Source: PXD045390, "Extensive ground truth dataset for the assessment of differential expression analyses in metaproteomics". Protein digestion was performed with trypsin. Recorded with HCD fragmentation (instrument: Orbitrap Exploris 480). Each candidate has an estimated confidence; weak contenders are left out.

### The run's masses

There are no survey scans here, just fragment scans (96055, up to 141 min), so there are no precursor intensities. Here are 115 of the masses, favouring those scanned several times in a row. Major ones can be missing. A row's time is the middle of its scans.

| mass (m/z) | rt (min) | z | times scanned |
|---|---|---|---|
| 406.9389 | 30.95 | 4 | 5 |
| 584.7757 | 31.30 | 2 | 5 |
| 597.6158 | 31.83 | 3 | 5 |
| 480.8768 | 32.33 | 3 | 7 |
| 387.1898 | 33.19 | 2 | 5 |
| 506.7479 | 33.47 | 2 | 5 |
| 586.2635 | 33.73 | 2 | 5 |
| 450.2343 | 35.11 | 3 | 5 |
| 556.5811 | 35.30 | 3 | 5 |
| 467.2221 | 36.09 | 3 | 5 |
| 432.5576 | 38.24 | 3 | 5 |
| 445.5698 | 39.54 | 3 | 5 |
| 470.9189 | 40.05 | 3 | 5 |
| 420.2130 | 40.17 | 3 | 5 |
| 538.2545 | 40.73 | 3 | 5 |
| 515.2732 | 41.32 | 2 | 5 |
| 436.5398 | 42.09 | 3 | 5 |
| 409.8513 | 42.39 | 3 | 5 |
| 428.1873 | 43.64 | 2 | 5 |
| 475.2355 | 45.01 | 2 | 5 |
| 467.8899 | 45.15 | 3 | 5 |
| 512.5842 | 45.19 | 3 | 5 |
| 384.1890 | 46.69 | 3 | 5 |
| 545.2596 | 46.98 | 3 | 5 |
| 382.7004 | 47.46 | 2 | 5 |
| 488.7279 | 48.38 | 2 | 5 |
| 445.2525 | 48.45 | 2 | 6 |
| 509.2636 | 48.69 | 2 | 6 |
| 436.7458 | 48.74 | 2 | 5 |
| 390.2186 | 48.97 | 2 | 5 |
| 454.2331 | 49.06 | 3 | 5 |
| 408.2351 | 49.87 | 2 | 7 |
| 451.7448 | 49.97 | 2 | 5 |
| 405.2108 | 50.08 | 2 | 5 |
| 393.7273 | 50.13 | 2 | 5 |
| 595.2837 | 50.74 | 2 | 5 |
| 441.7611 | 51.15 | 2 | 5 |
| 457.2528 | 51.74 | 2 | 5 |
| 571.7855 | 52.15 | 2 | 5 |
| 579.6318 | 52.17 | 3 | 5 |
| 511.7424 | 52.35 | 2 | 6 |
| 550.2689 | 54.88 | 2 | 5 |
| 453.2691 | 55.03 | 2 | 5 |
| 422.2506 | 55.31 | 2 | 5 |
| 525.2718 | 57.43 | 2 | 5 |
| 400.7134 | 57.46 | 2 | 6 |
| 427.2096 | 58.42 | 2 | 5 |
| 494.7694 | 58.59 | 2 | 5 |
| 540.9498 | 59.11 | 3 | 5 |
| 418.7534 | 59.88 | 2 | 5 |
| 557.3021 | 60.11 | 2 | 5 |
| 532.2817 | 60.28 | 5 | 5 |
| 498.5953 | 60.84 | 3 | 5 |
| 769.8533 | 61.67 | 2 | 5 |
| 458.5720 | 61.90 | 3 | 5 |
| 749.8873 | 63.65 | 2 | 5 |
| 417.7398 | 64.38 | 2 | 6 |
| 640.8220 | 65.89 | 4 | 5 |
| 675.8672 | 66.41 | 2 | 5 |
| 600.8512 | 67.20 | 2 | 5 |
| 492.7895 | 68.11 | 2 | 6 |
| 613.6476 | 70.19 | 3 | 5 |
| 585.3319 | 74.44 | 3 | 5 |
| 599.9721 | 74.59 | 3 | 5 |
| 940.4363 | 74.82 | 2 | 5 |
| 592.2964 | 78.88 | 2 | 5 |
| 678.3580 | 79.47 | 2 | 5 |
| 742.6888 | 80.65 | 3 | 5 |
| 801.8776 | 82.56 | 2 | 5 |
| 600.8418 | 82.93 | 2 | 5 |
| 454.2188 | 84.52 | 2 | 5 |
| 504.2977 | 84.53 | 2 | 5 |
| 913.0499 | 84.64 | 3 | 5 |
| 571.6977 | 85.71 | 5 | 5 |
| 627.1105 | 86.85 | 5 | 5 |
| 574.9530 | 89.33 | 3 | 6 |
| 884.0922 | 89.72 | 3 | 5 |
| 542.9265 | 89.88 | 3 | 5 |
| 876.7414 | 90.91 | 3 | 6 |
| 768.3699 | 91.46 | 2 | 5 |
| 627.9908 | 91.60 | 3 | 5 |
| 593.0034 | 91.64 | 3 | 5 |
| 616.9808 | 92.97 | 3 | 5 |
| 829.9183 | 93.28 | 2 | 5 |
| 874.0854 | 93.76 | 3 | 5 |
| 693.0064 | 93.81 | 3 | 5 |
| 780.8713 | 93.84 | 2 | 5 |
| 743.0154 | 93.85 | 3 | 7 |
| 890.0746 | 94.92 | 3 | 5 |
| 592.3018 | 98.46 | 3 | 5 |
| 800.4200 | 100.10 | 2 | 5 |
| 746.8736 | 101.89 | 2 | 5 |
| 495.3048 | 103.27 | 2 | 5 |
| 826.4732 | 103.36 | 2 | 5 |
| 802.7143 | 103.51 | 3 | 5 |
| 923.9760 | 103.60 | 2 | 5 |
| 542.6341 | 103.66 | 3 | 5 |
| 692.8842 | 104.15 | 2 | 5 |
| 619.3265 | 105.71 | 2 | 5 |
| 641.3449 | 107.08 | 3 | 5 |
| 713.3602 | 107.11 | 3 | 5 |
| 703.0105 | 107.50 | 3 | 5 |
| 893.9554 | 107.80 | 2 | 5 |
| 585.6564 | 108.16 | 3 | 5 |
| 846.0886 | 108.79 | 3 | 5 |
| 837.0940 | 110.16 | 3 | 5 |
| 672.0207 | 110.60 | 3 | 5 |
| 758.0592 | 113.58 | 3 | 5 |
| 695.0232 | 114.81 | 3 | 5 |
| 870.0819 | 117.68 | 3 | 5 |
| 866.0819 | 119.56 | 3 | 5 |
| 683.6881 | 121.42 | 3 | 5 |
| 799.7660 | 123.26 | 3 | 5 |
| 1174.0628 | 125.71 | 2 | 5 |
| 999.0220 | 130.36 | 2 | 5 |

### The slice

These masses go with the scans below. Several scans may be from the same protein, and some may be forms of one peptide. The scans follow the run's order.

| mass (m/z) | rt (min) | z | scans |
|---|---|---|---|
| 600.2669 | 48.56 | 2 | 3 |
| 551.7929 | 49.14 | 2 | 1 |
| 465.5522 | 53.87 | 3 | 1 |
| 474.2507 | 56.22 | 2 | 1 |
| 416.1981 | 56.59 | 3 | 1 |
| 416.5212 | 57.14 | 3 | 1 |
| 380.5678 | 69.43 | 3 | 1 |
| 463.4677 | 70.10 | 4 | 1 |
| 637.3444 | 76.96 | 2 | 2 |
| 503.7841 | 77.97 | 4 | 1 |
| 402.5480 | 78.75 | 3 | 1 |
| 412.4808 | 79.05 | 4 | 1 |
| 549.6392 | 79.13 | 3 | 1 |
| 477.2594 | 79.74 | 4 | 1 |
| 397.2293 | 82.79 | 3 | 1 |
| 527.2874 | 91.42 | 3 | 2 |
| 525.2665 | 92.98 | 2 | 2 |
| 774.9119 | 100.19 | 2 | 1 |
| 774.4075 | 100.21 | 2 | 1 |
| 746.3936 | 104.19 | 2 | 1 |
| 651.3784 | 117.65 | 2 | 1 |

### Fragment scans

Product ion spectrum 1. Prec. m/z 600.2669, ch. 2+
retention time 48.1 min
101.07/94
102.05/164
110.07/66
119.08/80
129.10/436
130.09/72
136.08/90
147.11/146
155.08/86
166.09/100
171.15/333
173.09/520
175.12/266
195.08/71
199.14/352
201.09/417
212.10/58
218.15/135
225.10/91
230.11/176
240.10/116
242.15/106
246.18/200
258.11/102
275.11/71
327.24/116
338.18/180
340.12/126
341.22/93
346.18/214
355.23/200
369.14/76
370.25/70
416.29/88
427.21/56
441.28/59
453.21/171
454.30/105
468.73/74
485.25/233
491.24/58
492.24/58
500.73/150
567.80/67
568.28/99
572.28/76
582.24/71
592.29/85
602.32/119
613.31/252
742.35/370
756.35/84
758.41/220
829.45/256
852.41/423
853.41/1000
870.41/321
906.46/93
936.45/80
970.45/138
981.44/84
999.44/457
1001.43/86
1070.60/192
Peak assignments: {"y_1": 175.12, "y_2": 338.18, "y_3": 485.25, "y_4": 613.31, "y_5": 742.35, "y_6": 870.41, "b_2": 201.09, "y_7-H2O": 981.44, "a_2": 173.09, "imm(Q)": 101.07, "imm(E)": 102.05, "imm(Y)": 136.08}
Call: AEEQEQFYR
Probability correct: 99%
Other possibilities: -
From: phosphoenolpyruvate--protein phosphotransferase (ptsP, Q1MBB1, Rhizobium johnstonii)
Apparently also in the isolation window: VVM[+15.9949]PYTASDAK [z=2] - y_1 147.11, b_2 199.14, y_2 218.15, b_3 346.18, y_6 592.29, y_8 852.41, y_9 999.44

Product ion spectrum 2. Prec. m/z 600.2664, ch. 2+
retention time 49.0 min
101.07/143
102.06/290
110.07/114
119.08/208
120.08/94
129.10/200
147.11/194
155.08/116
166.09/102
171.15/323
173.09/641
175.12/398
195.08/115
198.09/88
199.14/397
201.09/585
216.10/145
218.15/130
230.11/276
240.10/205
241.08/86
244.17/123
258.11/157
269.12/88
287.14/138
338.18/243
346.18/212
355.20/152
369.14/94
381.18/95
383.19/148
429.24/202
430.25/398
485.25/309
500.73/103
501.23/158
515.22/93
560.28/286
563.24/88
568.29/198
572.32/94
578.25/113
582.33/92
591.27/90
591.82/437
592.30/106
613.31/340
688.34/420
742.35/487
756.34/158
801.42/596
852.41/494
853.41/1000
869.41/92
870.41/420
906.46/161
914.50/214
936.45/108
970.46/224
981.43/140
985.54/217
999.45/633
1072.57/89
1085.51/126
The same precursor as scan 1. The peaks in common include scan 1's b_2, y_1, y_2, y_3, y_4, y_5 and y_6.
Peak assignments: {"y_1": 175.12, "y_2": 338.18, "y_3": 485.25, "y_4": 613.31, "y_5": 742.35, "y_6": 870.41, "y_7": 999.45, "b_2": 201.09, "y_7-H2O": 981.43, "a_2": 173.09, "imm(Q)": 101.07, "imm(E)": 102.06, "imm(F)": 120.08}
Call: AEEQEQFYR
Probability correct: 90%
Other possibilities: -
From: phosphoenolpyruvate--protein phosphotransferase (ptsP, Q1MBB1, Rhizobium johnstonii)
Apparently also in the isolation window: QSAILQAEGQR [z=2] - b_2 216.10, b_3 287.14, y_5 560.28, y_6 688.34, y_7 801.42, y_8 914.50, y_9 985.54, y_10 1072.57

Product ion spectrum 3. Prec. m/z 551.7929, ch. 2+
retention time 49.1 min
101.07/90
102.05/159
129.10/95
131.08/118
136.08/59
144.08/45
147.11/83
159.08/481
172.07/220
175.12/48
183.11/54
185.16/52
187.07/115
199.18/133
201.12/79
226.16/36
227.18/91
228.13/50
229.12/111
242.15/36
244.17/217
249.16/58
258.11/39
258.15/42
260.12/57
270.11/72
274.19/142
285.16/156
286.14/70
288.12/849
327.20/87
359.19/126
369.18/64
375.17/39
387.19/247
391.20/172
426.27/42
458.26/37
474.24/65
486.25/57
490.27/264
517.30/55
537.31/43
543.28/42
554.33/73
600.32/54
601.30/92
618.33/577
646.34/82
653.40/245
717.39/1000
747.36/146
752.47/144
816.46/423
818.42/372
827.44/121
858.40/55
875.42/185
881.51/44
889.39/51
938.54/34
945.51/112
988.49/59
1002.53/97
Peak assignments: {"y_1": 147.11, "y_5": 517.30, "y_6": 646.34, "y_7 2+": 359.19, "y_8": 818.42, "b_2": 172.07, "b_3": 285.16, "b_9": 827.44, "y_1-H2O": 129.10, "y_2-H2O": 258.15, "y_10-NH3 2+": 486.25, "b_4-NH3": 369.18, "a_2": 144.08, "p-NH3 2+": 543.28, "imm(E)": 102.05}
Call: NGLTAEAAVEK
Probability correct: 99%
Other possibilities: -
From: phosphoenolpyruvate--protein phosphotransferase (ptsP, Q1MBB1, Rhizobium johnstonii)
Apparently also in the isolation window: TGEVVQVM[+15.9949]PK [z=2] - b_2 159.08, y_2 244.17, b_3 288.12, b_4 387.19, y_3 391.20, y_4 490.27, y_5 618.33, y_6 717.39, y_7 816.46, y_8 945.51, y_9 1002.53

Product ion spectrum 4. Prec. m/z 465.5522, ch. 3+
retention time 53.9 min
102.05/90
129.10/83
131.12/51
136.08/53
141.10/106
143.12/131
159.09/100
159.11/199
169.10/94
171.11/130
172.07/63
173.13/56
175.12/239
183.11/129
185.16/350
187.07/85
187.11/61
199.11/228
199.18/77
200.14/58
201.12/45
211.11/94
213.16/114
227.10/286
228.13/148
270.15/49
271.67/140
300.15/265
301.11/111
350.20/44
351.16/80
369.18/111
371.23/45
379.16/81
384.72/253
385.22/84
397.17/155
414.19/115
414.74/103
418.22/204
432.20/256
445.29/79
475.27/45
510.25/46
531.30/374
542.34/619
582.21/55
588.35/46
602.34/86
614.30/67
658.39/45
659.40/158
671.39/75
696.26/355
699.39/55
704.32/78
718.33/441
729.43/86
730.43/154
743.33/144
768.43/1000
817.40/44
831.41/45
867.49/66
Peak assignments: {"y_1": 175.12, "y_3": 418.22, "y_4": 531.30, "y_5": 602.34, "y_6": 699.39, "y_6 2+": 350.20, "b_5": 582.21, "b_6": 696.26, "imm(E)": 102.05, "imm(W)": 159.09}
Call: GHEEENPALGWR
Probability correct: 98%
Other possibilities: -
From: phosphoenolpyruvate--protein phosphotransferase (ptsP, Q1MBB1, Rhizobium johnstonii)

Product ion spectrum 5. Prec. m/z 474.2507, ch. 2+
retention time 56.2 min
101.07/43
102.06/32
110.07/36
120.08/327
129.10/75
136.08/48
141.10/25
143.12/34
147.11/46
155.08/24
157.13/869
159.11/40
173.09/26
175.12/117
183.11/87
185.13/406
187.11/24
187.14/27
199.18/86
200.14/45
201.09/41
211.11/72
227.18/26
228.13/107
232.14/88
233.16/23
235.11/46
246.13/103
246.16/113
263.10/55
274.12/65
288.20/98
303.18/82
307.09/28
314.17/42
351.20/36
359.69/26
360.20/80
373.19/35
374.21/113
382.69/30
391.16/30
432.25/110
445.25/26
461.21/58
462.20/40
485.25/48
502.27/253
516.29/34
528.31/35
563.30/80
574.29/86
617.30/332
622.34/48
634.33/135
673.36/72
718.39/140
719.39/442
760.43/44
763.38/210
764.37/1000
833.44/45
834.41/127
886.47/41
Peak assignments: {"y_1": 175.12, "y_2": 288.20, "y_4": 432.25, "y_5": 563.30, "y_6": 634.33, "y_7": 763.38, "y_8": 834.41, "b_2": 185.13, "b_3": 314.17, "y_7-H2O 2+": 373.19, "a_2": 157.13, "imm(E)": 102.06}
Call: LAEAMGSLR
Probability correct: 99%
Other possibilities: -
From: phosphoenolpyruvate--protein phosphotransferase (ptsP, Q1MBB1, Rhizobium johnstonii)

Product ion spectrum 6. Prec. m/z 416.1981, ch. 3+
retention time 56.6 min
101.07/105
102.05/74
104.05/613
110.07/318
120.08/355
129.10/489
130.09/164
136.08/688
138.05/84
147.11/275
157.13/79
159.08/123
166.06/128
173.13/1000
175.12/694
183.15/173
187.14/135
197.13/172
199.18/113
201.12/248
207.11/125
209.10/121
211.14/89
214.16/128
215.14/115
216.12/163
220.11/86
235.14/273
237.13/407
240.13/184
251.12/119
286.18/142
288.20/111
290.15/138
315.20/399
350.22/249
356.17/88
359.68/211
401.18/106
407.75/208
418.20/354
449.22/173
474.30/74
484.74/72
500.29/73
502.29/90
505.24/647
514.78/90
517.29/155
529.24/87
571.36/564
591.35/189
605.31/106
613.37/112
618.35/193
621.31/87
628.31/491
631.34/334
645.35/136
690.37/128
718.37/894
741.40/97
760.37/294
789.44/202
Peak assignments: {"y_1": 175.12, "y_4": 517.29, "y_5": 645.35, "y_6": 760.37, "y_7 2+": 449.22, "y_8 2+": 484.74, "y_5-NH3": 628.31, "a_2": 251.12, "internal FAH": 356.17, "imm(Q)": 101.07, "imm(M)": 104.05, "imm(H)": 110.07, "imm(F)": 120.08}
Call: MFAHDQGWVR
Probability correct: 99%
Other possibilities: -
From: phosphoenolpyruvate--protein phosphotransferase (ptsP, Q1MBB1, Rhizobium johnstonii)

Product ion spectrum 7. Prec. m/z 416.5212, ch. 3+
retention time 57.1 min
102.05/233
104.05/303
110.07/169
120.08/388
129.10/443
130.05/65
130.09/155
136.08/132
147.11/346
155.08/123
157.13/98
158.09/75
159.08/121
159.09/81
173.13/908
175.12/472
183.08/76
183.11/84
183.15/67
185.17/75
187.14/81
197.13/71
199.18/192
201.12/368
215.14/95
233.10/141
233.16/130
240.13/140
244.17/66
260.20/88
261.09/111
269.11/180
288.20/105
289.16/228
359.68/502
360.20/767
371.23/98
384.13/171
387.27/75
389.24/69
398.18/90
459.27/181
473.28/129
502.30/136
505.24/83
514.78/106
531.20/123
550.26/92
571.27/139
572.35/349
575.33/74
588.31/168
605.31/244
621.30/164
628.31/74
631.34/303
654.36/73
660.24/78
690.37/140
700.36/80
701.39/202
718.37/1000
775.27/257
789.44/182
Peak assignments: {"y_1": 175.12, "y_2": 289.16, "y_3": 360.20, "y_4": 473.28, "y_5": 588.31, "b_2": 269.11, "b_3": 384.13, "b_4": 531.20, "b_5": 660.24, "b_6": 775.27, "y_1-NH3": 158.09, "imm(E)": 102.05, "imm(M)": 104.05, "imm(H)": 110.07, "imm(F)": 120.08}
Call: MHDFEDLANR
Probability correct: 99%
Other possibilities: -
From: phosphoenolpyruvate--protein phosphotransferase (ptsP, Q1MBB1, Rhizobium johnstonii)

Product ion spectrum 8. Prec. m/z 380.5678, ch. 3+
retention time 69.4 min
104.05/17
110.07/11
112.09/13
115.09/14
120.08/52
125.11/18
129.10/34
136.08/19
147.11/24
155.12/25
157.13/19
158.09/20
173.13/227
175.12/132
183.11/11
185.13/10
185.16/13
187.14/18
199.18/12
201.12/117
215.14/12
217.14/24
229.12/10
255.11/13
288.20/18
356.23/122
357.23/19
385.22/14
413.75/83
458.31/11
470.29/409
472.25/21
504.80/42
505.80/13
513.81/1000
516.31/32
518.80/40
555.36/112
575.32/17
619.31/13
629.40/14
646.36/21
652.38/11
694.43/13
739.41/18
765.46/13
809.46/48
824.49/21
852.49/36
Peak assignments: {"y_1": 175.12, "y_2": 288.20, "y_4": 458.31, "y_5": 555.36, "y_6 2+": 356.23, "y_7 2+": 413.75, "y_8 2+": 470.29, "y_9 2+": 513.81, "b_2": 201.12, "b_7": 739.41, "b_8": 852.49, "y_1-NH3": 158.09, "y_6-NH3": 694.43, "y_7-NH3": 809.46, "y_9-H2O 2+": 504.80, "b_2-H2O": 183.11, "a_2": 173.13, "a_8": 824.49, "internal LD": 229.12, "internal LDR": 385.22, "internal SLDR": 472.25, "imm(R-NH3)": 112.09}
Call: LSLDRPGLLR
Probability correct: 99%
Other possibilities: -
From: phosphoenolpyruvate--protein phosphotransferase (ptsP, Q1MBB1, Rhizobium johnstonii)

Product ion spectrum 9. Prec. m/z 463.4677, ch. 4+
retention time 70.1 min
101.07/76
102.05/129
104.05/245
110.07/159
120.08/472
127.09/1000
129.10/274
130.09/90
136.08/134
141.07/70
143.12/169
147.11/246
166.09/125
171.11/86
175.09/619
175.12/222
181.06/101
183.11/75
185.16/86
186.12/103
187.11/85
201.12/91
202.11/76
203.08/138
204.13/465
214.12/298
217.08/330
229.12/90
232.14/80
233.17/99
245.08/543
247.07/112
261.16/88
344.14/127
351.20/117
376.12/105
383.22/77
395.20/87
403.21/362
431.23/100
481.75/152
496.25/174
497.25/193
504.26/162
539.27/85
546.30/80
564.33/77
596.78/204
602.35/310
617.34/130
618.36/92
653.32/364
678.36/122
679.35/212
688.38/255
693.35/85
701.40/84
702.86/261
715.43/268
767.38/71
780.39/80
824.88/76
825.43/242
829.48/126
Peak assignments: {"y_1": 175.12, "y_3": 403.21, "y_3 2+": 202.11, "y_4": 504.26, "y_5": 617.34, "y_6": 688.38, "y_7": 825.43, "y_8 2+": 481.75, "y_9 2+": 539.27, "y_10 2+": 596.78, "y_11 2+": 653.32, "y_12 2+": 702.86, "y_13 2+": 767.38, "y_14 2+": 824.88, "b_2": 203.08, "a_2": 175.09, "internal DEV": 344.14, "internal MDE": 376.12, "imm(E)": 102.05, "imm(M)": 104.05, "imm(H)": 110.07}
Call: AMDEVLDDHHALTPMR
Probability correct: 99%
Other possibilities: -
From: phosphoenolpyruvate--protein phosphotransferase (ptsP, Q1MBB1, Rhizobium johnstonii)

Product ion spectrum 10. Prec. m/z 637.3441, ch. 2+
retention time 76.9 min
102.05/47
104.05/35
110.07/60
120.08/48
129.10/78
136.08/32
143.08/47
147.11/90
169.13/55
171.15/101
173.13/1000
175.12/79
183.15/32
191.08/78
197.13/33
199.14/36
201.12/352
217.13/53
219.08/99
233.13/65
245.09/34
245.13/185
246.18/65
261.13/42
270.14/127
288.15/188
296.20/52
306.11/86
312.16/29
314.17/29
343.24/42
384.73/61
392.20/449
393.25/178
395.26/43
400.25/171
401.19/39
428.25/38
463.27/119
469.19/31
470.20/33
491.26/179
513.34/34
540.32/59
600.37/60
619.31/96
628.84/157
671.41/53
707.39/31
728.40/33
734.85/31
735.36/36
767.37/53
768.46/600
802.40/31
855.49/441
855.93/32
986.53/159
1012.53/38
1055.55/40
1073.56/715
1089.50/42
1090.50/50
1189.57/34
Peak assignments: {"y_1": 147.11, "y_2": 246.18, "y_4": 400.25, "y_5": 513.34, "y_6": 600.37, "y_7": 671.41, "y_8": 768.46, "y_8 2+": 384.73, "y_9": 855.49, "y_9 2+": 428.25, "y_10": 986.53, "y_11": 1073.56, "b_2": 201.12, "b_3": 288.15, "y_1-H2O": 129.10, "y_11-H2O": 1055.55, "b_3-H2O": 270.14, "b_4-H2O": 401.19, "a_2": 173.13, "p-NH3 2+": 628.84, "internal PV-CO": 169.13, "internal SM-CO": 191.08, "internal PV": 197.13, "internal SM": 219.08, "internal SMS": 306.11, "imm(M)": 104.05}
Call: SISMSPASIGPVK
Probability correct: 99%
Other possibilities: -
From: phosphoenolpyruvate--protein phosphotransferase (ptsP, Q1MBB1, Rhizobium johnstonii)

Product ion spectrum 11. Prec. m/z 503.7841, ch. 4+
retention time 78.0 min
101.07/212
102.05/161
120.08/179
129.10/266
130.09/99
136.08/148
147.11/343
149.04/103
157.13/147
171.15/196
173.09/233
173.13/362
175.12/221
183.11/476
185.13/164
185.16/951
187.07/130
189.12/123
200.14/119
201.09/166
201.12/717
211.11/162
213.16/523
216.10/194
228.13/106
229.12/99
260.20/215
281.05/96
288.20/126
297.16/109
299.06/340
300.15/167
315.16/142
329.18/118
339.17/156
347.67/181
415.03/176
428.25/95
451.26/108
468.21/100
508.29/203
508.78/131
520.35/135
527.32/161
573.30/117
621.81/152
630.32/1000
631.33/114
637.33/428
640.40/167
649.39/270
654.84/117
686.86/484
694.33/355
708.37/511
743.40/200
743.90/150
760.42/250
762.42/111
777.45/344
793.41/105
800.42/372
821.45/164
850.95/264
Peak assignments: {"y_1": 175.12, "y_7 2+": 451.26, "y_8 2+": 508.78, "y_9 2+": 573.30, "y_10 2+": 630.32, "y_11 2+": 686.86, "y_12 2+": 743.40, "y_13 2+": 800.42, "y_14 2+": 850.95, "b_2": 213.16, "b_5": 527.32, "b_6": 640.40, "y_10-NH3 2+": 621.81, "a_2": 185.16, "internal VTN-H2O": 297.16, "internal VTN": 315.16, "internal TNL": 329.18, "internal VTNL": 428.25, "imm(E)": 102.05}
Call: IVVTNLLNEDAEKEIRR
Probability correct: 99%
Other possibilities: -
From: phosphoenolpyruvate--protein phosphotransferase (ptsP, Q1MBB1, Rhizobium johnstonii)
Apparently also in the isolation window: ADLAESVFR [z=2] - b_2 187.07, b_3 300.15, y_4 508.29, y_5 637.33, y_6 708.37, y_7 821.45

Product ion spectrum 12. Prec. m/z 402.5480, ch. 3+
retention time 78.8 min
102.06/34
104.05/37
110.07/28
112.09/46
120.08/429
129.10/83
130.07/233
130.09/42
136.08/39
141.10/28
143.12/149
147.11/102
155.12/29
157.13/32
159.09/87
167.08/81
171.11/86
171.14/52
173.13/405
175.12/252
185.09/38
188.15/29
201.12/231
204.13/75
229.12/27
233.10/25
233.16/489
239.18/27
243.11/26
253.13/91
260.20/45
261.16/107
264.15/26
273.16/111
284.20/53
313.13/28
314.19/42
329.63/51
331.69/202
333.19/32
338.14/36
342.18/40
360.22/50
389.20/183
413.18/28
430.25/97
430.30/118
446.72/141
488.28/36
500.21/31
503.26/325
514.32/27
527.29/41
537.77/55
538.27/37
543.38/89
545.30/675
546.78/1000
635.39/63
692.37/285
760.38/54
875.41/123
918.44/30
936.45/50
Peak assignments: {"y_1": 175.12, "y_5 2+": 331.69, "y_6 2+": 389.20, "y_7 2+": 446.72, "y_8 2+": 503.26, "y_9 2+": 546.78, "b_2": 201.12, "y_6-NH3": 760.38, "y_9-H2O 2+": 537.77, "y_9-NH3 2+": 538.27, "a_2": 173.13, "internal ID": 229.12, "imm(M)": 104.05, "imm(R-NH3)": 112.09}
Call: ISIDDMLSRR
Probability correct: 99%
Other possibilities: -
From: phosphoenolpyruvate--protein phosphotransferase (ptsP, Q1MBB1, Rhizobium johnstonii)

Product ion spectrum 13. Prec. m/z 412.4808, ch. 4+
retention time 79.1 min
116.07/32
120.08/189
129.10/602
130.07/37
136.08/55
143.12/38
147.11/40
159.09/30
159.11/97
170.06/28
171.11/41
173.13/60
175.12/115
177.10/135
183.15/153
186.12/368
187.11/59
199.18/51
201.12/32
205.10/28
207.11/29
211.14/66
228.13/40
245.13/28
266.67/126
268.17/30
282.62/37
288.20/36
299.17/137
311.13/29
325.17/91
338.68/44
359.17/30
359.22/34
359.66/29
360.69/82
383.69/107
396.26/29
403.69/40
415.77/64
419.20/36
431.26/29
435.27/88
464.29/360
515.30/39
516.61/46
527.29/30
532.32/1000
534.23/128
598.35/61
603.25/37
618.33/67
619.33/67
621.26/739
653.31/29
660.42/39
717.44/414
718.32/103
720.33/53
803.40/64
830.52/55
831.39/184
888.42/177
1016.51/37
Peak assignments: {"y_1": 175.12, "y_2": 288.20, "y_3": 435.27, "y_4": 532.32, "y_4 2+": 266.67, "y_5": 660.42, "y_6": 717.44, "y_6 2+": 359.22, "y_7": 830.52, "y_7 2+": 415.77, "y_8 2+": 464.29, "y_13 3+": 516.61, "b_2": 187.11, "b_6": 720.33, "y_4-NH3": 515.30, "a_2": 159.11, "internal PLG": 268.17, "internal SDR": 359.17, "internal PLGK": 396.26, "internal DRF": 419.20, "internal DRFD": 534.23, "imm(F)": 120.08}
Call: VSDRFDPLGKPFLR
Probability correct: 99%
Other possibilities: -
From: phosphoenolpyruvate--protein phosphotransferase (ptsP, Q1MBB1, Rhizobium johnstonii)

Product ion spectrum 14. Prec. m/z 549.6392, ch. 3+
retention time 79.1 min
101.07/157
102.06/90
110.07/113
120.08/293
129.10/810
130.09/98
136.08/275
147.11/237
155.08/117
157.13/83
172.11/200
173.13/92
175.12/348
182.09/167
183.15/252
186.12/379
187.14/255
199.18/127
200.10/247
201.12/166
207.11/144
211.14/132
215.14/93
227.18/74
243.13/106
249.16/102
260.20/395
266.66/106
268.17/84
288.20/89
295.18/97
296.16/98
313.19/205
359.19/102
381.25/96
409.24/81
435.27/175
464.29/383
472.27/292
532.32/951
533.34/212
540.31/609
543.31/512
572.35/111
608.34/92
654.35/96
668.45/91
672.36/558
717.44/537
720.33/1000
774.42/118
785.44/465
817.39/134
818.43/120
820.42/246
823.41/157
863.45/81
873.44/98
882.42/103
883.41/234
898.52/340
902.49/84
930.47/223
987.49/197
The same neutral mass as scan 13, at another charge and at about the same time. Recurring here: that scan's b_6, y_1, y_2, y_3, y_4, y_4 2+, y_6 and y_8 2+.
Peak assignments: {"y_1": 175.12, "y_2": 288.20, "y_3": 435.27, "y_4": 532.32, "y_4 2+": 266.66, "y_6": 717.44, "y_8 2+": 464.29, "y_13 2+": 774.42, "b_6": 720.33, "b_7": 817.39, "b_8": 930.47, "b_9": 987.49, "internal PLG": 268.17, "imm(F)": 120.08}
Call: VSDRFDPLGKPFLR
Probability correct: 99%
Other possibilities: -
From: phosphoenolpyruvate--protein phosphotransferase (ptsP, Q1MBB1, Rhizobium johnstonii)
Apparently also in the isolation window: QALLEAPDLK [z=2] - y_1 147.11, b_2 200.10, y_2 260.20, b_3 313.19, y_4 472.27, y_5 543.31, y_6 672.36, y_7 785.44, y_8 898.52

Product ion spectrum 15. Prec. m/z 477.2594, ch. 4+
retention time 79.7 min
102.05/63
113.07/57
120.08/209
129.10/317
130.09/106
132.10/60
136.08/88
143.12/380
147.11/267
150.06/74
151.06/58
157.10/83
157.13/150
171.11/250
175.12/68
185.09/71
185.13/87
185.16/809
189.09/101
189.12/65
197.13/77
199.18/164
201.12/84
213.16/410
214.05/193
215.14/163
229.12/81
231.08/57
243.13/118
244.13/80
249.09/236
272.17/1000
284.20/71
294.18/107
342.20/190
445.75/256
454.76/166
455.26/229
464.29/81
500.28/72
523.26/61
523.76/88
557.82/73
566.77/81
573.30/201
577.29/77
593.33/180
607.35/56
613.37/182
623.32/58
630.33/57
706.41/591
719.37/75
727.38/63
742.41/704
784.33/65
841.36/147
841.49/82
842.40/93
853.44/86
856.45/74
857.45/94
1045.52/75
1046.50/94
Peak assignments: nothing assigned
Call: none found

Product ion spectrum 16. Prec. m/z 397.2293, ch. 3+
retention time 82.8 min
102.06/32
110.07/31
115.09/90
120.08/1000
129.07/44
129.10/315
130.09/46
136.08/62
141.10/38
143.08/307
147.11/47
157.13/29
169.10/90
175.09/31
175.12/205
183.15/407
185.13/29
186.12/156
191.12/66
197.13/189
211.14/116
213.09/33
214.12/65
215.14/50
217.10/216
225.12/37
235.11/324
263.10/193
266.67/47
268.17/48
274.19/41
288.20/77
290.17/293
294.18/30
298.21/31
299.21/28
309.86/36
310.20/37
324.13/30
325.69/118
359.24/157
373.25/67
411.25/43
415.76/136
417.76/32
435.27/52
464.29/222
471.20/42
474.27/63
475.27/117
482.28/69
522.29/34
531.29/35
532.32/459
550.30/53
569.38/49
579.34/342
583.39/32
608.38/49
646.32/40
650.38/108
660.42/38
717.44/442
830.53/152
Against scan 13, the neutral mass is about 457.23 Da lighter. Shared peaks include scan 13's y_3, y_4, y_4 2+, y_5, y_6, y_7, y_7 2+ and y_8 2+. Moved by the same mass: that scan's b_6 to 263.10 (b_2 here).
Peak assignments: {"y_1": 175.12, "y_2": 288.20, "y_3": 435.27, "y_4": 532.32, "y_4 2+": 266.67, "y_5": 660.42, "y_6": 717.44, "y_7": 830.53, "y_7 2+": 415.76, "y_8 2+": 464.29, "y_8 3+": 309.86, "b_2": 263.10, "a_2": 235.11, "internal PL-CO": 183.15, "internal GK": 186.12, "internal PL": 211.14, "internal DP": 213.09, "internal PLG": 268.17, "internal LGK": 299.21, "imm(F)": 120.08, "y_8 3+ M+1": 310.20}
Call: FDPLGKPFLR
Probability correct: 99%
Other possibilities: -
From: phosphoenolpyruvate--protein phosphotransferase (ptsP, Q1MBB1, Rhizobium johnstonii)
Apparently also in the isolation window: DHAFM[+15.9949]PIAIR [z=3] - b_3 324.13, y_3 359.24, b_4 471.20, y_5 569.38

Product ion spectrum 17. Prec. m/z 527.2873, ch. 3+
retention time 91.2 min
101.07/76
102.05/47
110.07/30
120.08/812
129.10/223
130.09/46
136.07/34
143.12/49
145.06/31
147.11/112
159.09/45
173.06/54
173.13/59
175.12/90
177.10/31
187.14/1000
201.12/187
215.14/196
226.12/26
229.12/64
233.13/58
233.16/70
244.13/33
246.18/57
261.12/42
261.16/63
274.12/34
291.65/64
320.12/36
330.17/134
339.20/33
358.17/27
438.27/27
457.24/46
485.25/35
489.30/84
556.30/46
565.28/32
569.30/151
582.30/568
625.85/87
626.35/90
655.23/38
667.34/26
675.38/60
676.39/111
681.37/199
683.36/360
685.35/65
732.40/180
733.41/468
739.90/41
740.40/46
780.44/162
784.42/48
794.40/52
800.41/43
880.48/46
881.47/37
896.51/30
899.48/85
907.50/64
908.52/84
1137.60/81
Peak assignments: {"y_1": 175.12, "y_3": 485.25, "y_4": 582.30, "y_4 2+": 291.65, "y_5": 681.37, "y_6": 780.44, "y_10": 1137.60, "y_10 2+": 569.30, "y_11 2+": 625.85, "y_12 2+": 683.36, "y_13 2+": 739.90, "b_2": 215.14, "b_3": 330.17, "b_8": 800.41, "b_9": 899.48, "y_4-NH3": 565.28, "b_9-H2O": 881.47, "a_2": 187.14, "internal LD-CO": 201.12, "internal LD": 229.12, "internal DK": 244.13, "internal PY": 261.12, "internal GGDK": 358.17, "imm(F)": 120.08, "imm(Y)": 136.07, "y_11 2+ M+1": 626.35, "y_13 2+ M+1": 740.40}
Call: TLDIGGDKVVPYFR
Probability correct: 99%
Other possibilities: -
From: phosphoenolpyruvate--protein phosphotransferase (ptsP, Q1MBB1, Rhizobium johnstonii)
Apparently also in the isolation window: DGFGWSGVVK [z=2] - y_1 147.11, b_2 173.06, y_2 246.18, b_3 320.12, y_5 489.30, y_6 675.38, y_7 732.40

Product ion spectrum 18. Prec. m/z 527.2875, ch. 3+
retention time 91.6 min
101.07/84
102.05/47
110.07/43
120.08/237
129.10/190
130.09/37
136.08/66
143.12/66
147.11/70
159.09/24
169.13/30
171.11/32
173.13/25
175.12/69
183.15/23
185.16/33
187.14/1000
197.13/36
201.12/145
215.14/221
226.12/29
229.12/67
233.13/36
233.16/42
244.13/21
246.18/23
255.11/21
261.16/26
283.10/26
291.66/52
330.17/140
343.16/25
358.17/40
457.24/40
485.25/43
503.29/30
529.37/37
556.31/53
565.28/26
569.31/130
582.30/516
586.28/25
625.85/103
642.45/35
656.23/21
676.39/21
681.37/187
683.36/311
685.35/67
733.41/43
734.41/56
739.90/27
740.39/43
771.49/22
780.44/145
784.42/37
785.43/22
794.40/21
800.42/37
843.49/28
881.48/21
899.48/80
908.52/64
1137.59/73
Same precursor as scan 17 and at about the same time. Shared peaks include that scan's y_4 2+, y_5, y_6, y_10, y_10 2+, y_11 2+, y_12 2+ and y_13 2+.
Peak assignments: {"y_1": 175.12, "y_3": 485.25, "y_4": 582.30, "y_4 2+": 291.66, "y_5": 681.37, "y_6": 780.44, "y_10": 1137.59, "y_10 2+": 569.31, "y_11 2+": 625.85, "y_12 2+": 683.36, "y_13 2+": 739.90, "b_2": 215.14, "b_3": 330.17, "b_8": 800.42, "b_9": 899.48, "y_4-NH3": 565.28, "b_2-H2O": 197.13, "a_2": 187.14, "internal IG-CO": 143.12, "internal IG": 171.11, "internal LD-CO": 201.12, "internal LD": 229.12, "internal DK": 244.13, "internal DIGG": 343.16, "internal GGDK": 358.17, "imm(F)": 120.08, "imm(Y)": 136.08}
Call: TLDIGGDKVVPYFR
Probability correct: 99%
Other possibilities: -
From: phosphoenolpyruvate--protein phosphotransferase (ptsP, Q1MBB1, Rhizobium johnstonii)

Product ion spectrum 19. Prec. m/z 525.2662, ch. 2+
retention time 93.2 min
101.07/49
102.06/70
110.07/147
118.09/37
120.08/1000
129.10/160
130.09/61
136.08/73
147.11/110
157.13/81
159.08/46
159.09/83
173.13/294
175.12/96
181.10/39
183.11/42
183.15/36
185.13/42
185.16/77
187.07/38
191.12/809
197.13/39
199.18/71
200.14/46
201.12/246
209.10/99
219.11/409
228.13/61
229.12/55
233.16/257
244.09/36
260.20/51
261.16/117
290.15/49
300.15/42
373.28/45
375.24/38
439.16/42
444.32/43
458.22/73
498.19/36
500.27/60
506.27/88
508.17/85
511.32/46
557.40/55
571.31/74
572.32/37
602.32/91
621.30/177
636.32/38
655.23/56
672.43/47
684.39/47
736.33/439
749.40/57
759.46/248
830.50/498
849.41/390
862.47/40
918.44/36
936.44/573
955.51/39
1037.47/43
Peak assignments: {"y_1": 175.12, "y_3": 375.24, "y_4": 506.27, "y_5": 621.30, "y_6": 736.33, "y_7": 849.41, "y_8": 936.44, "b_2": 201.12, "y_8-H2O": 918.44, "b_2-H2O": 183.11, "a_2": 173.13}
Call: ISIDDMLSR
Probability correct: 99%
Other possibilities: -
From: phosphoenolpyruvate--protein phosphotransferase (ptsP, Q1MBB1, Rhizobium johnstonii)
Apparently also in the isolation window: AFASDIALLK [z=2] - y_1 147.11, b_2 219.11, y_2 260.20, b_3 290.15, y_3 373.28, y_4 444.32, y_5 557.40, y_6 672.43, y_7 759.46, y_8 830.50

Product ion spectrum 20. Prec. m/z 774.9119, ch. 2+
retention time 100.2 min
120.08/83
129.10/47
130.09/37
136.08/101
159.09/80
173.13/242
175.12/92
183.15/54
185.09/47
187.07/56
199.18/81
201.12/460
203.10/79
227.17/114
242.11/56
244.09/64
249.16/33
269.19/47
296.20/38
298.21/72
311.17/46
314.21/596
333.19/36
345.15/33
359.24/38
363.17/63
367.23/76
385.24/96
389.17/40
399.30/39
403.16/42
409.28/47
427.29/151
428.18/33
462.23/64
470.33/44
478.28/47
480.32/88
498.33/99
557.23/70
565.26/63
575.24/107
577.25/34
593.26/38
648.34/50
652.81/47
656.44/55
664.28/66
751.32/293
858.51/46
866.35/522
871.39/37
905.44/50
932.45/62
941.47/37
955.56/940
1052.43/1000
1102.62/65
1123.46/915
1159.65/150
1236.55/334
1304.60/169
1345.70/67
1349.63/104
Peak assignments: {"y_3": 359.24, "y_6": 656.44, "y_8": 858.51, "y_9": 955.56, "y_9 2+": 478.28, "y_10": 1102.62, "y_11": 1159.65, "y_13": 1345.70, "b_2": 203.10, "b_4": 389.17, "b_6": 593.26, "b_2-H2O": 185.09, "b_3-H2O": 242.11, "b_5-H2O": 428.18, "b_6-H2O": 575.24, "a_6": 565.26, "internal GEG": 244.09, "internal AII": 298.21, "imm(F)": 120.08}
Call: TTGEGFPSDAIILAR isolated at M+1
Probability correct: 99%
Other possibilities: -
From: phosphoenolpyruvate--protein phosphotransferase (ptsP, Q1MBB1, Rhizobium johnstonii)

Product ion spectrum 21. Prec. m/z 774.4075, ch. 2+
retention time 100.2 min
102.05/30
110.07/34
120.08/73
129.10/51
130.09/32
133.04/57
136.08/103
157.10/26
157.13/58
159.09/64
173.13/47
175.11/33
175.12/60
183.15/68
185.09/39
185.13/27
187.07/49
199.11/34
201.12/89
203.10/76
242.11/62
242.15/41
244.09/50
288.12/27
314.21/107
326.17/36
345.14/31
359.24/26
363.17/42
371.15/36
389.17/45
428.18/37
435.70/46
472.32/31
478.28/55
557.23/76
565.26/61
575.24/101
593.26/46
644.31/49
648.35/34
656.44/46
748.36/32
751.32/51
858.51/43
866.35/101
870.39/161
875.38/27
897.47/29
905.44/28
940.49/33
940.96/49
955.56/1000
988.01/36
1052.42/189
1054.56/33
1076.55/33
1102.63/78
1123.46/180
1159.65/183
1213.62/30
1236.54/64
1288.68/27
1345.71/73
Peak assignments: {"y_1": 175.12, "y_3": 359.24, "y_4": 472.32, "y_6": 656.44, "y_8": 858.51, "y_9": 955.56, "y_9 2+": 478.28, "y_10": 1102.63, "y_11": 1159.65, "y_12": 1288.68, "y_13": 1345.71, "b_2": 203.10, "b_4": 389.17, "b_6": 593.26, "b_2-H2O": 185.09, "b_3-H2O": 242.11, "b_4-H2O": 371.15, "b_5-H2O": 428.18, "b_6-H2O": 575.24, "a_2": 175.11, "a_6": 565.26, "internal AI-CO": 157.13, "internal AI": 185.13, "internal GE": 187.07, "internal GEG": 244.09, "internal TGE": 288.12, "imm(E)": 102.05, "imm(F)": 120.08}
Call: TTGEGFPSDAIILAR
Probability correct: 99%
Other possibilities: -
From: phosphoenolpyruvate--protein phosphotransferase (ptsP, Q1MBB1, Rhizobium johnstonii)

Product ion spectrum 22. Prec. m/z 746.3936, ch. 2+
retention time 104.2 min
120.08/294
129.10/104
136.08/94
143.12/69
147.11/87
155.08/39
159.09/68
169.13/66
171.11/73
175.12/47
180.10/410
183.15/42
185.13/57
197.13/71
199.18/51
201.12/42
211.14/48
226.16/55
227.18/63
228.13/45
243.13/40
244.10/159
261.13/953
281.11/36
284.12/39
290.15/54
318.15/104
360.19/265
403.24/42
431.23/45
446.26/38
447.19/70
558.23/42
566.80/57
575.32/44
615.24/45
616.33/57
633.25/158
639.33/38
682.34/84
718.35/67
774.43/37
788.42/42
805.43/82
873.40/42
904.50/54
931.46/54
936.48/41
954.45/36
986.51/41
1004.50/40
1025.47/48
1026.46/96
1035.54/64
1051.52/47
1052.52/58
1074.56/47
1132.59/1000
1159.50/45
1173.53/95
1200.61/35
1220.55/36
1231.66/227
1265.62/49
Peak assignments: {"y_1": 147.11, "y_7": 805.43, "y_8": 904.50, "y_9": 1035.54, "y_10": 1132.59, "y_10 2+": 566.80, "y_11": 1231.66, "y_11 2+": 616.33, "b_2": 261.13, "b_3": 360.19, "y_1-H2O": 129.10, "b_2-CH4SO": 197.13, "internal VT": 201.12, "internal EL": 243.13}
Call: LM[+15.9949]VPMVTEVSELK
Probability correct: 99%
Other possibilities: -
From: phosphoenolpyruvate--protein phosphotransferase (ptsP, Q1MBB1, Rhizobium johnstonii)

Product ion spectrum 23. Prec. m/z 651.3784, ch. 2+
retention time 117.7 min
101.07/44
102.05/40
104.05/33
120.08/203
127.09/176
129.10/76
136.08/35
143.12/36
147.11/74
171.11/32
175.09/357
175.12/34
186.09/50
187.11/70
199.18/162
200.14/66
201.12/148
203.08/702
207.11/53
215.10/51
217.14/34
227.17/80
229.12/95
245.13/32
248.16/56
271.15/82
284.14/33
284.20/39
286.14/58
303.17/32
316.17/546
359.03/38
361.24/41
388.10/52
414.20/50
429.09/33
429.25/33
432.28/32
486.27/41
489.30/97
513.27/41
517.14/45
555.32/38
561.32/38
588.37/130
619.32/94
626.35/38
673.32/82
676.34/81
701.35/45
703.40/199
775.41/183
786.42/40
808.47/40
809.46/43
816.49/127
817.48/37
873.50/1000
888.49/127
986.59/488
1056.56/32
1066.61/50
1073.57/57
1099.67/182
Peak assignments: {"y_1": 147.11, "y_2": 248.16, "y_3": 361.24, "y_4": 432.28, "y_5": 489.30, "y_6": 588.37, "y_7": 703.40, "y_8": 816.49, "y_9": 873.50, "y_10": 986.59, "y_11": 1099.67, "b_2": 203.08, "b_3": 316.17, "b_4": 429.25, "b_5": 486.27, "y_1-H2O": 129.10, "a_2": 175.09, "internal LG-CO": 143.12, "internal LG": 171.11, "internal DV-CO": 187.11, "internal LL-CO": 199.18, "internal LD-CO": 201.12, "internal DV": 215.10, "internal ML-CO": 217.14, "internal LL": 227.17, "internal LD": 229.12, "internal ML": 245.13, "internal LLG": 284.20, "internal GLD": 286.14, "imm(M)": 104.05}
Call: AMLLGLDVGALTK
Probability correct: 99%
Other possibilities: -
From: phosphoenolpyruvate--protein phosphotransferase (ptsP, Q1MBB1, Rhizobium johnstonii)

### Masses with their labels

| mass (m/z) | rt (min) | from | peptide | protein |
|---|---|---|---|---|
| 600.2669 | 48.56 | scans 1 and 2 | AEEQEQFYR | ptsP |
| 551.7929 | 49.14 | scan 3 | NGLTAEAAVEK | ptsP |
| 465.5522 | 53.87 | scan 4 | GHEEENPALGWR | ptsP |
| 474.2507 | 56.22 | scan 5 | LAEAMGSLR | ptsP |
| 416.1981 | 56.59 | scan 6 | MFAHDQGWVR | ptsP |
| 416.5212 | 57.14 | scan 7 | MHDFEDLANR | ptsP |
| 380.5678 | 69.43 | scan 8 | LSLDRPGLLR | ptsP |
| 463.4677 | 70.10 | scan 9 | AMDEVLDDHHALTPMR | ptsP |
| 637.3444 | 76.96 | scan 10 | SISMSPASIGPVK | ptsP |
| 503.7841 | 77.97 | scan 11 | IVVTNLLNEDAEKEIRR | ptsP |
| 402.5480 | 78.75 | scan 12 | ISIDDMLSRR | ptsP |
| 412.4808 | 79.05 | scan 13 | VSDRFDPLGKPFLR | ptsP |
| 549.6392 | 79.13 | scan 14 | VSDRFDPLGKPFLR | ptsP |
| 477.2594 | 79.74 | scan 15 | not assigned | - |
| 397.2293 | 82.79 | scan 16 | FDPLGKPFLR | ptsP |
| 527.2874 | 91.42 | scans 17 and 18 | TLDIGGDKVVPYFR | ptsP |
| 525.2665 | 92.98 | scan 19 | ISIDDMLSR | ptsP |
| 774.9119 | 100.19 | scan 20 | TTGEGFPSDAIILAR isolated at M+1 | ptsP |
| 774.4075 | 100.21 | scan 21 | TTGEGFPSDAIILAR | ptsP |
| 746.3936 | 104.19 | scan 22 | LM[+15.9949]VPMVTEVSELK | ptsP |
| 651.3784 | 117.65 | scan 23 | AMLLGLDVGALTK | ptsP |

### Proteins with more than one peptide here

- Scans 1, 2, 3, 4, 5, 6, 7, 8, 9, 10, 11, 12, 13, 14, 16, 17, 18, 19, 20, 21, 22 and 23: 18 peptides of phosphoenolpyruvate--protein phosphotransferase (ptsP, Q1MBB1, Rhizobium johnstonii). These scans cover residues 204-239, 256-265, 273-283, 304-313, 325-339, 488-496, 511-536, 540-549, 566-578, 648-661 and 700-741 of its 755 residues.